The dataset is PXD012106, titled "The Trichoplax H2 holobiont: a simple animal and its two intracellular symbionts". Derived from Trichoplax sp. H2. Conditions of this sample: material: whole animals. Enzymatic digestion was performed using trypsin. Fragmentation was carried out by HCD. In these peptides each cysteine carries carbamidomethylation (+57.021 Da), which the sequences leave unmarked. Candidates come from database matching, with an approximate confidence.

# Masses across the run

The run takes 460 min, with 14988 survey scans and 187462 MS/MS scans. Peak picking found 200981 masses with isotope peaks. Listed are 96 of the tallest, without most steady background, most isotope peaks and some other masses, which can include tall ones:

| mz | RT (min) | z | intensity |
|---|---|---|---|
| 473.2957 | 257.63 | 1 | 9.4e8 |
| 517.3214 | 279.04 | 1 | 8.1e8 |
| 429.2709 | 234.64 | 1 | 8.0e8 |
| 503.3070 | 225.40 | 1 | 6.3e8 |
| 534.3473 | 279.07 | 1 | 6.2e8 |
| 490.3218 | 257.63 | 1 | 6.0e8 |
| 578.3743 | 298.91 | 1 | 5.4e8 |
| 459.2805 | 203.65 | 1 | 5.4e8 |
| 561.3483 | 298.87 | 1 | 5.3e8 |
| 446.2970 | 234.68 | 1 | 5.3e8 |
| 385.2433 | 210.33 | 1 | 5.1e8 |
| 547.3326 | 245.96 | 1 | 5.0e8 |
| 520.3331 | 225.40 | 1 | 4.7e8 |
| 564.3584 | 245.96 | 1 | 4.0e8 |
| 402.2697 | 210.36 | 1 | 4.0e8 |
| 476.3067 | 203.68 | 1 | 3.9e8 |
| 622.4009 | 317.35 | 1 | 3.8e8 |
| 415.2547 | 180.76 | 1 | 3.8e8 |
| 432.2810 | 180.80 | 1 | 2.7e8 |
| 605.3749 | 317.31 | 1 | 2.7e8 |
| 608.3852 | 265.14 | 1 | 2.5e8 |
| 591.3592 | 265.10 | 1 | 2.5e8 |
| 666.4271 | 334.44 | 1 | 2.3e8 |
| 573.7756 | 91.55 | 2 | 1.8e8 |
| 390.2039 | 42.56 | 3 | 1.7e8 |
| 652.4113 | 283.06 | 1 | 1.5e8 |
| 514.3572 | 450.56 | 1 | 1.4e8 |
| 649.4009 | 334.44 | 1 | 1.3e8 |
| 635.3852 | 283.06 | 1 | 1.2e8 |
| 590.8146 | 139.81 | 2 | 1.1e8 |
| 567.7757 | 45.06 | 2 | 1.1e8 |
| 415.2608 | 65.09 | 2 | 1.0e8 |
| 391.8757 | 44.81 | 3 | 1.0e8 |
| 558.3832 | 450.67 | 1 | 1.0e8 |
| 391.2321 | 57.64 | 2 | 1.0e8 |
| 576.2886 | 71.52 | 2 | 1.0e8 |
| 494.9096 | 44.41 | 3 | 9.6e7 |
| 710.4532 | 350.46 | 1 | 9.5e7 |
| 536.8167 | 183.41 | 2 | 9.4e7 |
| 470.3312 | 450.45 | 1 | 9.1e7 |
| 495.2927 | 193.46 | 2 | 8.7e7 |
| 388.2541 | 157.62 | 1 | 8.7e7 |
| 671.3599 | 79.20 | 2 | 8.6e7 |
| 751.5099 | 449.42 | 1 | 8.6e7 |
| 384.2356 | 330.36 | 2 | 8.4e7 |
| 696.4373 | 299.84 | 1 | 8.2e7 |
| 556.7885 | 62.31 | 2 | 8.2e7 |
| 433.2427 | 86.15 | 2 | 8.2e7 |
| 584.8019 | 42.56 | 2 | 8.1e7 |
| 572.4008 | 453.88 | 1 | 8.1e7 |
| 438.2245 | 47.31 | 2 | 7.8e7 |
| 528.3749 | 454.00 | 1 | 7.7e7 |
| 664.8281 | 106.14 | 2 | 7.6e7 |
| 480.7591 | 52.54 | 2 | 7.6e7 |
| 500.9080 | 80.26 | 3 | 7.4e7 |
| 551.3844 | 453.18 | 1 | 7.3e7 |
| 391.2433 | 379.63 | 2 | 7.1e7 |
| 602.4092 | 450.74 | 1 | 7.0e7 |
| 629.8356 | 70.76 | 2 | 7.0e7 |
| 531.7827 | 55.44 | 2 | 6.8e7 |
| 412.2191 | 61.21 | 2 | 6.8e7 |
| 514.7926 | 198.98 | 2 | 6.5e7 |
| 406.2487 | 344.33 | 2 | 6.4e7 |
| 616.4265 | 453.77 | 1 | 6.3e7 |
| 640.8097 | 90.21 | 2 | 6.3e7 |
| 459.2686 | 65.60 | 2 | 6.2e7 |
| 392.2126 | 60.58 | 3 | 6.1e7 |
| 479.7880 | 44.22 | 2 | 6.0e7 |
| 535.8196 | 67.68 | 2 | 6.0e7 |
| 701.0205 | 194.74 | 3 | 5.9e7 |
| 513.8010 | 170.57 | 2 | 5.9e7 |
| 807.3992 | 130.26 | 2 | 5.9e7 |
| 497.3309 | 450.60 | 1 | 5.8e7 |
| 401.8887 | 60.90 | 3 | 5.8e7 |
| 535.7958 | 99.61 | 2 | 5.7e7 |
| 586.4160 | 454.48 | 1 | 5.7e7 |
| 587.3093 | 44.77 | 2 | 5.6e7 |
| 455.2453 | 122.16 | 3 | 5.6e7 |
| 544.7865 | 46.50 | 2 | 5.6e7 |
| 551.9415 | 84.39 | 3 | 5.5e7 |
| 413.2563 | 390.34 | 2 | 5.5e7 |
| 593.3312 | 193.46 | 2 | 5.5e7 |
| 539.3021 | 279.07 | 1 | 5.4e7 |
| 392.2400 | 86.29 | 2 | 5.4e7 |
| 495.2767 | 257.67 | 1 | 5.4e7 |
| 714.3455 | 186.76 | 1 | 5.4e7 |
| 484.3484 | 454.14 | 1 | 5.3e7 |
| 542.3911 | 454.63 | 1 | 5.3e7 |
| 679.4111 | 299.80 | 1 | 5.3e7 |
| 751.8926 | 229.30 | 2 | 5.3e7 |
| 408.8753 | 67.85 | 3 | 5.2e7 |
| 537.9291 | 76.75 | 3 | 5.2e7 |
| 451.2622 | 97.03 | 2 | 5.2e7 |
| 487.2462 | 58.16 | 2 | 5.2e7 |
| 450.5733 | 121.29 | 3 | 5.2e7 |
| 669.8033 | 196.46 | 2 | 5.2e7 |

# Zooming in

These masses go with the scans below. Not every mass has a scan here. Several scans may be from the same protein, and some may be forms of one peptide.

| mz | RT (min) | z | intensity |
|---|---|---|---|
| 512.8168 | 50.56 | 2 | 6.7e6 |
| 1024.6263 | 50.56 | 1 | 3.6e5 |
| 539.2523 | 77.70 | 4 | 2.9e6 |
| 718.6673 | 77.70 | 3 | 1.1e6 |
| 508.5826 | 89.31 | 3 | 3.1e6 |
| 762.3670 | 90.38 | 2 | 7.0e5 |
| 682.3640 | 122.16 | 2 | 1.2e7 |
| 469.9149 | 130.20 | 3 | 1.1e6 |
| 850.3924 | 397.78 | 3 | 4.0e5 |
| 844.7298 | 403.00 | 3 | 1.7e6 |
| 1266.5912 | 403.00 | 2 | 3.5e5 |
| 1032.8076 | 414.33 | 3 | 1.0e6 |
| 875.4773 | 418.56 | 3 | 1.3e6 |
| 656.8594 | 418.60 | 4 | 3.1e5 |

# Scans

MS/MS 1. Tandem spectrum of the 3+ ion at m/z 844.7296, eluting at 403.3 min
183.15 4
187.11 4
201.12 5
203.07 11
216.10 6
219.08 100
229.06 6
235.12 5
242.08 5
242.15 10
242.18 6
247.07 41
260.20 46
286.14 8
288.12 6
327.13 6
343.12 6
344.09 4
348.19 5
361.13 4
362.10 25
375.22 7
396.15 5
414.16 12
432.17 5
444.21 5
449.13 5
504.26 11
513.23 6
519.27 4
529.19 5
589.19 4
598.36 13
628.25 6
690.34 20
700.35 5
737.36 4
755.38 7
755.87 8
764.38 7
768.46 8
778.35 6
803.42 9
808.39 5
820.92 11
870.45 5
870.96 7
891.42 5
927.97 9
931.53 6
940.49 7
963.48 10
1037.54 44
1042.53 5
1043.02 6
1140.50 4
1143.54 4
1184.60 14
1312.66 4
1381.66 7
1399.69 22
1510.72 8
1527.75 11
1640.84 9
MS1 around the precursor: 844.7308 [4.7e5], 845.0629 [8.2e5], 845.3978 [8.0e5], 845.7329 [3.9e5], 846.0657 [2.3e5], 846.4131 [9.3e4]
Interpreted peaks: 260.20 [y(2) +IK]; 375.22 [y(3) +D]; 504.26 [y(4) +E]; 690.34 [y(5) +W]; 803.42 [y(6) +L]; 940.49 [y(7) +H]; 1037.54 [y(8) +P]; 519.27 [y(8)++]; 1184.60 [y(9) +F]; 1312.66 [y(10) +Q]; 1399.69 [y(11) +S]; 700.35 [y(11)++]; 1527.75 [y(12) +Q]; 764.38 [y(12)++]; 1640.84 [y(13) +I]; 820.92 [y(13)++]; 870.45 [y(14)++ +V]; 927.97 [y(15)++ +D]; 963.48 [y(16)++ +A]; 1042.53 [y(18)++ +GT]; 1143.54 [y(20)++ +DS]; 247.07 [b(2) +DM]; 362.10 [b(3) +D]; 449.13 [b(4) +S]; 242.18 [y(2)-H2O]; 1510.72 [y(12)-NH3]; 755.38 [y(12)-H2O++]; 755.87 [y(12)-NH3++]; 229.06 [b(2)-H2O]; 344.09 [b(3)-H2O]; 589.19 [b(6)-H2O]; 219.08 [a(2)]; 203.07 [int. DS]; 216.10 [int. QS]; 235.12 [int. PH]; 242.15 [int. IQ]; 286.14 [int. ADV]; 288.12 [int. TAD]; 361.13 [int. DSGT]; 778.35 [int. PHLWED]; 870.96 [y(14)++ 13C]
Peptide matches:
#1 DMDSGTADVIQSQFPHLWEDIK: near certain
From: DUF985 domain-containing protein (TRIADDRAFT_58537, B3S2Z2, Trichoplax adhaerens)

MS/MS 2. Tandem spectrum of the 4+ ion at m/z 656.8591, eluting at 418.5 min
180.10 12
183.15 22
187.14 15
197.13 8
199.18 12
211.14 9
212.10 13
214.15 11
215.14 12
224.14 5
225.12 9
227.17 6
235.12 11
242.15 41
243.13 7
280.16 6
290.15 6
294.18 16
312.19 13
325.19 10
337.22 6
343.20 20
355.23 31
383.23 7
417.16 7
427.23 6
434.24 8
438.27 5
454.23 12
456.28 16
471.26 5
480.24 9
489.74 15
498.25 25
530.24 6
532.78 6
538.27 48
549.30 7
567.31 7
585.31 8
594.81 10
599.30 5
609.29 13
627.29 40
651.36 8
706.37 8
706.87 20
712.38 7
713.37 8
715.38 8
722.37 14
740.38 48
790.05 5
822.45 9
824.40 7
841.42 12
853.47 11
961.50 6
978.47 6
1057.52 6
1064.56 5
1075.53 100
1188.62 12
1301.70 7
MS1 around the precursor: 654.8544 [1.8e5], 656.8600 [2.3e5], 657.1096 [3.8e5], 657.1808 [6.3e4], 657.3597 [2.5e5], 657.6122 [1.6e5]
Interpreted peaks: 294.18 [y(2) +FK]; 713.37 [y(6)]; 841.42 [y(7) +Q]; 978.47 [y(8) +H]; 489.74 [y(8)++]; 1075.53 [y(9) +P]; 538.27 [y(9)++]; 1188.62 [y(10) +I]; 594.81 [y(10)++]; 1301.70 [y(11) +L]; 651.36 [y(11)++]; 715.38 [y(12)++ +Q]; 822.45 [y(14)++ +TL]; 211.14 [b(2) +PL]; 312.19 [b(3) +T]; 383.23 [b(4) +A]; 498.25 [b(5) +D]; 627.29 [b(6) +E]; 740.38 [b(7) +I]; 853.47 [b(8) +I]; 1057.52 [y(9)-H2O]; 706.37 [y(12)-H2O++]; 706.87 [y(12)-NH3++]; 480.24 [b(5)-H2O]; 609.29 [b(6)-H2O]; 722.37 [b(7)-H2O]; 1064.56 [b(10)-H2O]; 183.15 [a(2)]; 355.23 [a(4)]; 599.30 [a(6)]; 187.14 [int. LT-CO]; 197.13 [int. LT-H2O]; 199.18 [int. II-CO]; 214.15 [int. IQ-CO]; 215.14 [int. LT]; 225.12 [int. EI-H2O]; 227.17 [int. II]; 235.12 [int. PH]; 242.15 [int. IQ]; 243.13 [int. EI]; 325.19 [int. IQT-H2O]; 343.20 [int. IQT]; 417.16 [int. TADE]; 456.28 [int. IIQT]; 471.26 [int. QTLQ]
Peptide matches:
#1 PLTADEIIQTLQLIPHQQGSFFK: near certain
From: DUF985 domain-containing protein (TRIADDRAFT_58537, B3S2Z2, Trichoplax adhaerens)

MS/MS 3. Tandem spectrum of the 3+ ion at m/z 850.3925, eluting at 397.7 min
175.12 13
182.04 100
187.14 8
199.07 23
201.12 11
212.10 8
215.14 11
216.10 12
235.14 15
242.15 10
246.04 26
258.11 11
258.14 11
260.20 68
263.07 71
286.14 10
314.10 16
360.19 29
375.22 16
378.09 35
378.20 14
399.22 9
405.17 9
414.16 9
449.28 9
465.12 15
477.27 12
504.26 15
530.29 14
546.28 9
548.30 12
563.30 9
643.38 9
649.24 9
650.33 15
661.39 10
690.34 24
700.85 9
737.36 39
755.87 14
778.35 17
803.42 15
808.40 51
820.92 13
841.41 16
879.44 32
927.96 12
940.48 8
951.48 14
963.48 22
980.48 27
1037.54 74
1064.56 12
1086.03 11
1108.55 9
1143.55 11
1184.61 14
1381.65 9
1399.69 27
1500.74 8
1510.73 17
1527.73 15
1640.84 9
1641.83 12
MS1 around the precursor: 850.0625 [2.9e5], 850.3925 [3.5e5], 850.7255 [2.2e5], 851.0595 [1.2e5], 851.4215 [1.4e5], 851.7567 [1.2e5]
Interpreted peaks: 260.20 [y(2) +IK]; 375.22 [y(3) +D]; 504.26 [y(4) +E]; 690.34 [y(5) +W]; 803.42 [y(6) +L]; 940.48 [y(7) +H]; 1037.54 [y(8) +P]; 1184.61 [y(9) +F]; 1399.69 [y(11) +SQ]; 1640.84 [y(13) +IQ]; 820.92 [y(13)++]; 927.96 [y(15)++ +DV]; 963.48 [y(16)++ +A]; 1086.03 [y(19)++ +SGT]; 1143.55 [y(20)++ +D]; 263.07 [b(2) +DM[Oxidation]]; 378.09 [b(3) +D]; 465.12 [b(4) +S]; 1510.73 [y(12)-NH3]; 755.87 [y(12)-NH3++]; 199.07 [b(2)-CH4SO]; 314.10 [b(3)-CH4SO]; 216.10 [int. QS]; 242.15 [int. IQ]; 286.14 [int. ADV]; 399.22 [int. ADVI]; 778.35 [int. PHLWED]; 1641.83 [y(13) 13C]
Peptide matches:
#1 DM[Oxidation]DSGTADVIQSQFPHLWEDIK at M+1: near certain
From: DUF985 domain-containing protein (TRIADDRAFT_58537, B3S2Z2, Trichoplax adhaerens)

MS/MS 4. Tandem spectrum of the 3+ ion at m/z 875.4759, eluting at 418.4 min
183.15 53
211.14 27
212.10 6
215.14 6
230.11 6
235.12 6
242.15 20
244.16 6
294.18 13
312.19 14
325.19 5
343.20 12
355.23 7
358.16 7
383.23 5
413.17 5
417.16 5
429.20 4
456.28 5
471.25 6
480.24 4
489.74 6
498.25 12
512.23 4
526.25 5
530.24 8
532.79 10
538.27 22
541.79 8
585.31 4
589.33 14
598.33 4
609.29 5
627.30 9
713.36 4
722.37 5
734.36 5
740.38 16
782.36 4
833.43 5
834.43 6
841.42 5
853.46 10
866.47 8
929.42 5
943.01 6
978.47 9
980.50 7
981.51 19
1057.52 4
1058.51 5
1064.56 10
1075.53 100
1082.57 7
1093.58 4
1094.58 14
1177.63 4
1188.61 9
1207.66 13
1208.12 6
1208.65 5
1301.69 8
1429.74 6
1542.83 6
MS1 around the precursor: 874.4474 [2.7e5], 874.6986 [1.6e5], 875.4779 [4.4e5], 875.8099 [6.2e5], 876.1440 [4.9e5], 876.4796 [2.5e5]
The same neutral mass as scan 2, in a different charge state and at about the same time. Shared peaks include that scan's y(6), y(7), y(8), y(8)++, y(9), y(9)++, y(10) and y(11).
Interpreted peaks: 294.18 [y(2) +FK]; 585.31 [y(5) +GSF]; 713.36 [y(6) +Q]; 841.42 [y(7) +Q]; 978.47 [y(8) +H]; 489.74 [y(8)++]; 1075.53 [y(9) +P]; 538.27 [y(9)++]; 1188.61 [y(10) +I]; 1301.69 [y(11) +L]; 1429.74 [y(12) +Q]; 1542.83 [y(13) +L]; 943.01 [y(16)++ +IQT]; 211.14 [b(2) +PL]; 312.19 [b(3) +T]; 383.23 [b(4) +A]; 498.25 [b(5) +D]; 627.30 [b(6) +E]; 740.38 [b(7) +I]; 853.46 [b(8) +I]; 981.51 [b(9) +Q]; 1082.57 [b(10) +T]; 1057.52 [y(9)-H2O]; 1058.51 [y(9)-NH3]; 480.24 [b(5)-H2O]; 609.29 [b(6)-H2O]; 722.37 [b(7)-H2O]; 1064.56 [b(10)-H2O]; 1177.63 [b(11)-H2O]; 183.15 [a(2)]; 355.23 [a(4)]; 212.10 [int. QT-H2O]; 215.14 [int. LT]; 230.11 [int. QT]; 235.12 [int. PH]; 242.15 [int. IQ]; 325.19 [int. IQT-H2O]; 343.20 [int. IQT]; 358.16 [int. DEI]; 417.16 [int. TADE]; 429.20 [int. ADEI]; 456.28 [int. IIQT]; 471.25 [int. QTLQ]
Peptide matches:
#1 PLTADEIIQTLQLIPHQQGSFFK: near certain
From: DUF985 domain-containing protein (TRIADDRAFT_58537, B3S2Z2, Trichoplax adhaerens)

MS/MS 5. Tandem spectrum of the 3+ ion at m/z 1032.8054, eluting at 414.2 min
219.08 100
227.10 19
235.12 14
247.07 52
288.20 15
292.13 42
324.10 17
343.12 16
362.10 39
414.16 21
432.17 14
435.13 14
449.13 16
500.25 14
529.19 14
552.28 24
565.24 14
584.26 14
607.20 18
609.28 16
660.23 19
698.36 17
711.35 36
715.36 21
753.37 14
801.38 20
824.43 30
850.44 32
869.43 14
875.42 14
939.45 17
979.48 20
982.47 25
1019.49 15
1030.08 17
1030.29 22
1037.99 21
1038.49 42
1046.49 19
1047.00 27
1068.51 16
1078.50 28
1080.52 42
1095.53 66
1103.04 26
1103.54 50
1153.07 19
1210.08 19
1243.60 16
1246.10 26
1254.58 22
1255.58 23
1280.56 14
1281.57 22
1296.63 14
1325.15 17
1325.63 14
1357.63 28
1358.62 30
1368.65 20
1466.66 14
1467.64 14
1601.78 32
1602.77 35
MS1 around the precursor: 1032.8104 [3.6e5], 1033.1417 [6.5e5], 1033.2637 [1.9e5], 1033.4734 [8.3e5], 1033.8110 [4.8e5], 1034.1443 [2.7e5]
Compared with scan 1, this peptide measures about 564.23 Da heavier. Shared peaks include that scan's b(2), b(3) and b(4). Moved by the same mass: scan 1's y(2) to 824.43 (y(6) here), y(3) to 939.45 (y(7) here), y(4) to 1068.51 (y(8) here), y(5) to 1254.58 (y(9) here), y(8) to 1601.78 (y(12) here).
Interpreted peaks: 292.13 [y(2) +CL]; 711.35 [y(5) +KQY]; 824.43 [y(6) +I]; 939.45 [y(7) +D]; 1068.51 [y(8) +E]; 1254.58 [y(9) +W]; 1601.78 [y(12) +PHL]; 801.38 [y(12)++]; 982.47 [y(15)++ +SQF]; 1046.49 [y(16)++ +Q]; 1103.04 [y(17)++ +I]; 1210.08 [y(19)++ +DV]; 247.07 [b(2) +DM]; 362.10 [b(3) +D]; 449.13 [b(4) +S]; 607.20 [b(6) +GT]; 1037.99 [y(16)-NH3++]; 660.23 [b(7)-H2O]; 219.08 [a(2)]; 1038.49 [y(16)-NH3++ 13C]; 1047.00 [y(16)++ 13C]; 1103.54 [y(17)++ 13C]; 1255.58 [y(9) 13C]; 1602.77 [y(12) 13C]
Peptide matches:
#1 DMDSGTADVIQSQFPHLWEDIKQYCL: near certain
From: DUF985 domain-containing protein (TRIADDRAFT_58537, B3S2Z2, Trichoplax adhaerens)

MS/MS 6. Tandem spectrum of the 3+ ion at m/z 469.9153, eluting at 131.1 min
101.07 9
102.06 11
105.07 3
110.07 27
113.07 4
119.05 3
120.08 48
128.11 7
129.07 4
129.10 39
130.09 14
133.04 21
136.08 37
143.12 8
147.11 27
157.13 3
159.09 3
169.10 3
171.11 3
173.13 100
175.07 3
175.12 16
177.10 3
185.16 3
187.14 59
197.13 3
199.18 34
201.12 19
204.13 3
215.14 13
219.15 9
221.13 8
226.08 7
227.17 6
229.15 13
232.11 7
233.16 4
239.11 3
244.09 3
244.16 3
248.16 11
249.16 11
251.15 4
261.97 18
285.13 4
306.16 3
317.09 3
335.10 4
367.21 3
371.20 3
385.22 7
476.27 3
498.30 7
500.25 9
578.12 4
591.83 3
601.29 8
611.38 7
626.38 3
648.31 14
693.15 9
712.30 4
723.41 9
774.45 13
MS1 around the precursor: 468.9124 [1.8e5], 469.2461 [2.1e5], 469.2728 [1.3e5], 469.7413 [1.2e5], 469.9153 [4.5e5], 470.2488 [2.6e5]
Interpreted peaks: 147.11 [y(1) +K]; 248.16 [y(2) +T]; 385.22 [y(3) +H]; 498.30 [y(4) +L]; 611.38 [y(5) +I]; 774.45 [y(6) +Y]; 201.12 [b(2) +SI]; 129.10 [y(1)-H2O]; 130.09 [y(1)-NH3]; 367.21 [y(3)-H2O]; 173.13 [a(2)]; 317.09 [int. SSC-H2O]; 335.10 [int. SSC]; 110.07 [Imm-H]; 133.04 [Imm-C(cam)]; 136.08 [Imm-Y]
Peptide matches:
#1 SISSCVYILHTK: very likely
From: DUF985 domain-containing protein (TRIADDRAFT_58537, B3S2Z2, Trichoplax adhaerens)

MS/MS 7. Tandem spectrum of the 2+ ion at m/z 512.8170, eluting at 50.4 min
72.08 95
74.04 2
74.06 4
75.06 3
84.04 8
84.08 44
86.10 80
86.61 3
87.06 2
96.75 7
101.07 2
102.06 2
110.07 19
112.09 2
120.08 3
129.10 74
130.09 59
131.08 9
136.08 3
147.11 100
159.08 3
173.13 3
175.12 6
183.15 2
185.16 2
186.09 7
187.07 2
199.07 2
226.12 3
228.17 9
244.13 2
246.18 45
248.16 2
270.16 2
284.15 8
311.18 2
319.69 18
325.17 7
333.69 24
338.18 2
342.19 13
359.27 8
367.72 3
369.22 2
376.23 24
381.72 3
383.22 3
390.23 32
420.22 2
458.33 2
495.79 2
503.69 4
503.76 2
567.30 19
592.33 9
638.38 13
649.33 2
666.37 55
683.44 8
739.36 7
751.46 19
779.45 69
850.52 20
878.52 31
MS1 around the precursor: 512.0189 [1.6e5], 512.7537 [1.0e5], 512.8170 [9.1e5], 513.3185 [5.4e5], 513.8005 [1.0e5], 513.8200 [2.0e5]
Interpreted peaks: 147.11 [y(1) +K]; 246.18 [y(2) +V]; 359.27 [y(3) +L]; 458.33 [y(4) +V]; 683.44 [y(6) +PQ]; 186.09 [b(2) +GQ]; 342.19 [b(3) +R]; 567.30 [b(5) +PQ]; 284.15 [b(5)++]; 666.37 [b(6) +V]; 333.69 [b(6)++]; 779.45 [b(7) +L]; 390.23 [b(7)++]; 878.52 [b(8) +V]; 129.10 [y(1)-H2O]; 130.09 [y(1)-NH3]; 228.17 [y(2)-H2O]; 325.17 [b(6)-NH3++]; 381.72 [b(7)-NH3++]; 638.38 [a(6)]; 751.46 [a(7)]; 850.52 [a(8)]; 226.12 [int. PQ]; 72.08 [Imm-V]; 84.04 [Imm-Q-NH3]; 84.08 [Imm-K-NH3]; 86.10 [Imm-L/I]; 101.07 [Imm-Q]; 112.09 [Imm-R-NH3]
Peptide matches:
#1 GQRPQVLVK: near certain
From: DUF985 domain-containing protein (TRIADDRAFT_58537, B3S2Z2, Trichoplax adhaerens)

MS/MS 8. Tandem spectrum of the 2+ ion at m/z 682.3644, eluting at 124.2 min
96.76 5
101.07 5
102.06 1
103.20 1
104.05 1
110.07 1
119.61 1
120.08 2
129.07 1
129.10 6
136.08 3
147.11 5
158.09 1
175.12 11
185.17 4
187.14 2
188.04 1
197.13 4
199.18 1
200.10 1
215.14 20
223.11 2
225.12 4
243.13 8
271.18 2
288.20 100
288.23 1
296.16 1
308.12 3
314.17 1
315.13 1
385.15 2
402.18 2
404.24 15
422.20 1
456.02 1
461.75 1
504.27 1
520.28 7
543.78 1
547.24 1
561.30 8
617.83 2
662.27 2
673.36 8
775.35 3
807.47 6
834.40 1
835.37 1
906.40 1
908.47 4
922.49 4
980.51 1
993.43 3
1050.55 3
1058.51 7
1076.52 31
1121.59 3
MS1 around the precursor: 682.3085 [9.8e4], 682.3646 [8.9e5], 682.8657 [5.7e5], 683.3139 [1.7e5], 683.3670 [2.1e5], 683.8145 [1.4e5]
Interpreted peaks: no ion series assigned
Peptide matches: no confident match

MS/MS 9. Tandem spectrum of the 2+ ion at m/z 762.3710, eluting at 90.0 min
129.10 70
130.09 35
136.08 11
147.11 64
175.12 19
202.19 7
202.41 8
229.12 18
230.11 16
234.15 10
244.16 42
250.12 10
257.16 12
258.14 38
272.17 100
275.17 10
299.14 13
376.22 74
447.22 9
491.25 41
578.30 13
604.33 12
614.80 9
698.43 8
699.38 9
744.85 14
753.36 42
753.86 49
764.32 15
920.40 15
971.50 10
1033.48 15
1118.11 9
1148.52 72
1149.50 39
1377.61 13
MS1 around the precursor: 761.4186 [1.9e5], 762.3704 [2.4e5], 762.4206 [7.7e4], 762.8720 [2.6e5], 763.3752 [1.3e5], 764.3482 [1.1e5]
Interpreted peaks: 147.11 [y(1) +K]; 275.17 [y(2) +Q]; 376.22 [y(3) +T]; 491.25 [y(4) +D]; 604.33 [y(5) +I]; 764.32 [b(6)]; 920.40 [b(8) +GV]; 1148.52 [b(10) +ID]; 1377.61 [b(12) +TQ]; 129.10 [y(1)-H2O]; 130.09 [y(1)-NH3]; 257.16 [y(2)-H2O]; 258.14 [y(2)-NH3]; 753.36 [parent-H2O++]; 753.86 [parent-NH3++]; 229.12 [int. ID]; 230.11 [int. TQ]
Peptide matches:
#1 ETFRDDGVIDTQK: near certain
From: DUF985 domain-containing protein (TRIADDRAFT_58537, B3S2Z2, Trichoplax adhaerens)

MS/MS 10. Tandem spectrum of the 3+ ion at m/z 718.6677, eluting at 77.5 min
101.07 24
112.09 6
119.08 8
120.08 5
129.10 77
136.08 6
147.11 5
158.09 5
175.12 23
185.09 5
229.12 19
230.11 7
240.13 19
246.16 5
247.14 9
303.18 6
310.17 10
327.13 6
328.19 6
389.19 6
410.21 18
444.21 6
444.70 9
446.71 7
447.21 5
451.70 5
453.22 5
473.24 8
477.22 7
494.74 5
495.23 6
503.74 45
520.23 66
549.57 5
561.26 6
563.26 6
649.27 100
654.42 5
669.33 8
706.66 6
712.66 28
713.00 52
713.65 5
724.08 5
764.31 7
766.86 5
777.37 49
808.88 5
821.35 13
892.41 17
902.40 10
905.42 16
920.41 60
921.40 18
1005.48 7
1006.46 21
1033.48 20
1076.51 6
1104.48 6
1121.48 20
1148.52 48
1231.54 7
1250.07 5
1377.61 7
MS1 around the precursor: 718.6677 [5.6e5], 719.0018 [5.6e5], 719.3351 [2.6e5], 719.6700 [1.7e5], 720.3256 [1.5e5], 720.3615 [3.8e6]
Relative to scan 9, this peptide measures about 630.25 Da heavier. The peaks in common include scan 9's b(6), b(8), b(10) and b(12). Moved by the same mass: that scan's y(1) to 777.37 (y(6) here), y(2) to 905.42 (y(7) here), y(3) to 1006.46 (y(8) here), y(4) to 1121.48 (y(9) here).
Interpreted peaks: 175.12 [y(1) +R]; 303.18 [y(2) +Q]; 520.23 [y(4) +GC]; 649.27 [y(5) +E]; 777.37 [y(6) +K]; 389.19 [y(6)++]; 905.42 [y(7) +Q]; 453.22 [y(7)++]; 1006.46 [y(8) +T]; 503.74 [y(8)++]; 1121.48 [y(9) +D]; 561.26 [y(9)++]; 764.31 [b(6)]; 821.35 [b(7) +G]; 920.41 [b(8) +V]; 1033.48 [b(9) +I]; 1148.52 [b(10) +D]; 1377.61 [b(12) +TQ]; 158.09 [y(1)-NH3]; 444.21 [y(7)-H2O++]; 444.70 [y(7)-NH3++]; 494.74 [y(8)-H2O++]; 495.23 [y(8)-NH3++]; 1104.48 [y(9)-NH3]; 902.40 [b(8)-H2O]; 451.70 [b(8)-H2O++]; 1231.54 [b(11)-H2O]; 808.88 [b(14)-H2O++]; 712.66 [parent-H2O+++]; 713.00 [parent-NH3+++]; 229.12 [int. ID]; 230.11 [int. TQ]; 101.07 [Imm-Q]; 112.09 [Imm-R-NH3]; 120.08 [Imm-F]
Peptide matches:
#1 ETFRDDGVIDTQKEGCQR: near certain
From: DUF985 domain-containing protein (TRIADDRAFT_58537, B3S2Z2, Trichoplax adhaerens)

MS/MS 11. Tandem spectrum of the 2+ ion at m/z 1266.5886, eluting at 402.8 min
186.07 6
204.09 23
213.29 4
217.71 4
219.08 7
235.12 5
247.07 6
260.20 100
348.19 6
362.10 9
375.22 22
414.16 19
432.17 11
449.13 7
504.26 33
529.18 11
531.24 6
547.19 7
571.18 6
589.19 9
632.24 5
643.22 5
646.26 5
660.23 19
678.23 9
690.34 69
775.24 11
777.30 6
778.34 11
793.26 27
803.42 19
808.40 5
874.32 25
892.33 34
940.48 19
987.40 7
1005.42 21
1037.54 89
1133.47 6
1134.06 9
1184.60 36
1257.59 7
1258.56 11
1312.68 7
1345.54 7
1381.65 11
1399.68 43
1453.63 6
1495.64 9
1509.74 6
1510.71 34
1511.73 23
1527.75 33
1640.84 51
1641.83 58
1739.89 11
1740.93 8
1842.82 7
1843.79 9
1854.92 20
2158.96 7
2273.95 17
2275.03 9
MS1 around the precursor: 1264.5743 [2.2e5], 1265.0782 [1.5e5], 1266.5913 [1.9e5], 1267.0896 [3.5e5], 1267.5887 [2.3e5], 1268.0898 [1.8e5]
Same neutral mass as scan 1, in a different charge state. Shared peaks include scan 1's y(6), y(7), y(8), y(9), y(10), y(11), y(12) and y(13).
Interpreted peaks: 260.20 [y(2) +IK]; 375.22 [y(3) +D]; 504.26 [y(4) +E]; 690.34 [y(5) +W]; 803.42 [y(6) +L]; 940.48 [y(7) +H]; 1037.54 [y(8) +P]; 1184.60 [y(9) +F]; 1312.68 [y(10) +Q]; 1399.68 [y(11) +S]; 1527.75 [y(12) +Q]; 1640.84 [y(13) +I]; 1739.89 [y(14) +V]; 1854.92 [y(15) +D]; 247.07 [b(2) +DM]; 362.10 [b(3) +D]; 449.13 [b(4) +S]; 678.23 [b(7) +GTA]; 793.26 [b(8) +D]; 892.33 [b(9) +V]; 1005.42 [b(10) +I]; 1133.47 [b(11) +Q]; 1495.64 [b(14) +SQF]; 1842.82 [b(17) +PHL]; 1509.74 [y(12)-H2O]; 1510.71 [y(12)-NH3]; 589.19 [b(6)-H2O]; 660.23 [b(7)-H2O]; 775.24 [b(8)-H2O]; 874.32 [b(9)-H2O]; 987.40 [b(10)-H2O]; 219.08 [a(2)]; 1257.59 [parent-H2O++]; 235.12 [int. PH]; 778.34 [int. PHLWED]; 1641.83 [y(13) 13C]
Peptide matches:
#1 DMDSGTADVIQSQFPHLWEDIK: near certain
From: DUF985 domain-containing protein (TRIADDRAFT_58537, B3S2Z2, Trichoplax adhaerens)

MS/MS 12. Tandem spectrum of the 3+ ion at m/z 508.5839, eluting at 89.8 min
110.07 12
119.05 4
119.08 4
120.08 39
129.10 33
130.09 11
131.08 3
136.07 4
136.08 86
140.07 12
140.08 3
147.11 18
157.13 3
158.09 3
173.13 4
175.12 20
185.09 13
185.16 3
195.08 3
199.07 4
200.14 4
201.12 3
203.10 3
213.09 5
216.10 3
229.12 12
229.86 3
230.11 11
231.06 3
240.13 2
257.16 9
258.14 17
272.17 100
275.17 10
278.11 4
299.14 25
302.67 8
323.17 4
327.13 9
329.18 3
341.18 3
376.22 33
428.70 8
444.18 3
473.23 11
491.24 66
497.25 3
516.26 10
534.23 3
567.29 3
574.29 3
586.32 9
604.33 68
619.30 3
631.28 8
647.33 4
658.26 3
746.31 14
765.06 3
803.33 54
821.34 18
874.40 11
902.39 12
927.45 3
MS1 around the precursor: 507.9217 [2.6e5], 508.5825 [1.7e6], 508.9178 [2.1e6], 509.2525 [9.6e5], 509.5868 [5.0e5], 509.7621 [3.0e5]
The same neutral mass as scan 9, in a different charge state and at about the same time. Recurring here: that scan's y(1), y(2), y(3), y(4) and y(5).
Interpreted peaks: 147.11 [y(1) +K]; 275.17 [y(2) +Q]; 376.22 [y(3) +T]; 491.24 [y(4) +D]; 604.33 [y(5) +I]; 302.67 [y(5)++]; 647.33 [y(11)++]; 821.34 [b(7)]; 129.10 [y(1)-H2O]; 130.09 [y(1)-NH3]; 257.16 [y(2)-H2O]; 258.14 [y(2)-NH3]; 473.23 [y(4)-H2O]; 586.32 [y(5)-H2O]; 213.09 [b(2)-H2O]; 516.26 [b(4)-H2O]; 631.28 [b(5)-H2O]; 746.31 [b(6)-H2O]; 803.33 [b(7)-H2O]; 902.39 [b(8)-H2O]; 203.10 [a(2)]; 201.12 [int. ID-CO]; 229.12 [int. ID]; 230.11 [int. TQ]; 231.06 [int. DD]; 444.18 [int. RDDG]; 534.23 [int. FRDD]; 120.08 [Imm-F]
Peptide matches:
#1 ETFRDDGVIDTQK: near certain
From: DUF985 domain-containing protein (TRIADDRAFT_58537, B3S2Z2, Trichoplax adhaerens)

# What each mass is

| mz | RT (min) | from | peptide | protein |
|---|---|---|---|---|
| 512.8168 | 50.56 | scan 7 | GQRPQVLVK | DUF985 domain-containing protein (B3S2Z2) |
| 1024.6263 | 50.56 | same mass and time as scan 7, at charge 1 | GQRPQVLVK | DUF985 domain-containing protein (B3S2Z2) |
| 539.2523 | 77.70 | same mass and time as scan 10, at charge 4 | ETFRDDGVIDTQKEGCQR | DUF985 domain-containing protein (B3S2Z2) |
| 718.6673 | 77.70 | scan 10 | ETFRDDGVIDTQKEGCQR | DUF985 domain-containing protein (B3S2Z2) |
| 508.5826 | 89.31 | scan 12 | ETFRDDGVIDTQK | DUF985 domain-containing protein (B3S2Z2) |
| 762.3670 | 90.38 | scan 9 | ETFRDDGVIDTQK | DUF985 domain-containing protein (B3S2Z2) |
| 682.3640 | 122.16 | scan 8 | unassigned | - |
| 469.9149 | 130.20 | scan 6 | SISSCVYILHTK | DUF985 domain-containing protein (B3S2Z2) |
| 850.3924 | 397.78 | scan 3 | DM[Oxidation]DSGTADVIQSQFPHLWEDIK at M+1 | DUF985 domain-containing protein (B3S2Z2) |
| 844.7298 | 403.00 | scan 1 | DMDSGTADVIQSQFPHLWEDIK | DUF985 domain-containing protein (B3S2Z2) |
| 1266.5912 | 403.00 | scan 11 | DMDSGTADVIQSQFPHLWEDIK | DUF985 domain-containing protein (B3S2Z2) |
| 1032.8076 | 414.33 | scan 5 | DMDSGTADVIQSQFPHLWEDIKQYCL | DUF985 domain-containing protein (B3S2Z2) |
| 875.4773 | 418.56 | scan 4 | PLTADEIIQTLQLIPHQQGSFFK | DUF985 domain-containing protein (B3S2Z2) |
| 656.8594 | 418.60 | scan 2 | PLTADEIIQTLQLIPHQQGSFFK | DUF985 domain-containing protein (B3S2Z2) |

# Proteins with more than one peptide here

- Scans 1, 2, 3, 4, 5, 6, 7, 9, 10, 11 and 12: 7 peptides of DUF985 domain-containing protein (TRIADDRAFT_58537, B3S2Z2, Trichoplax adhaerens). These scans cover residues 2-54, 101-109 and 140-165 of its 165 residues.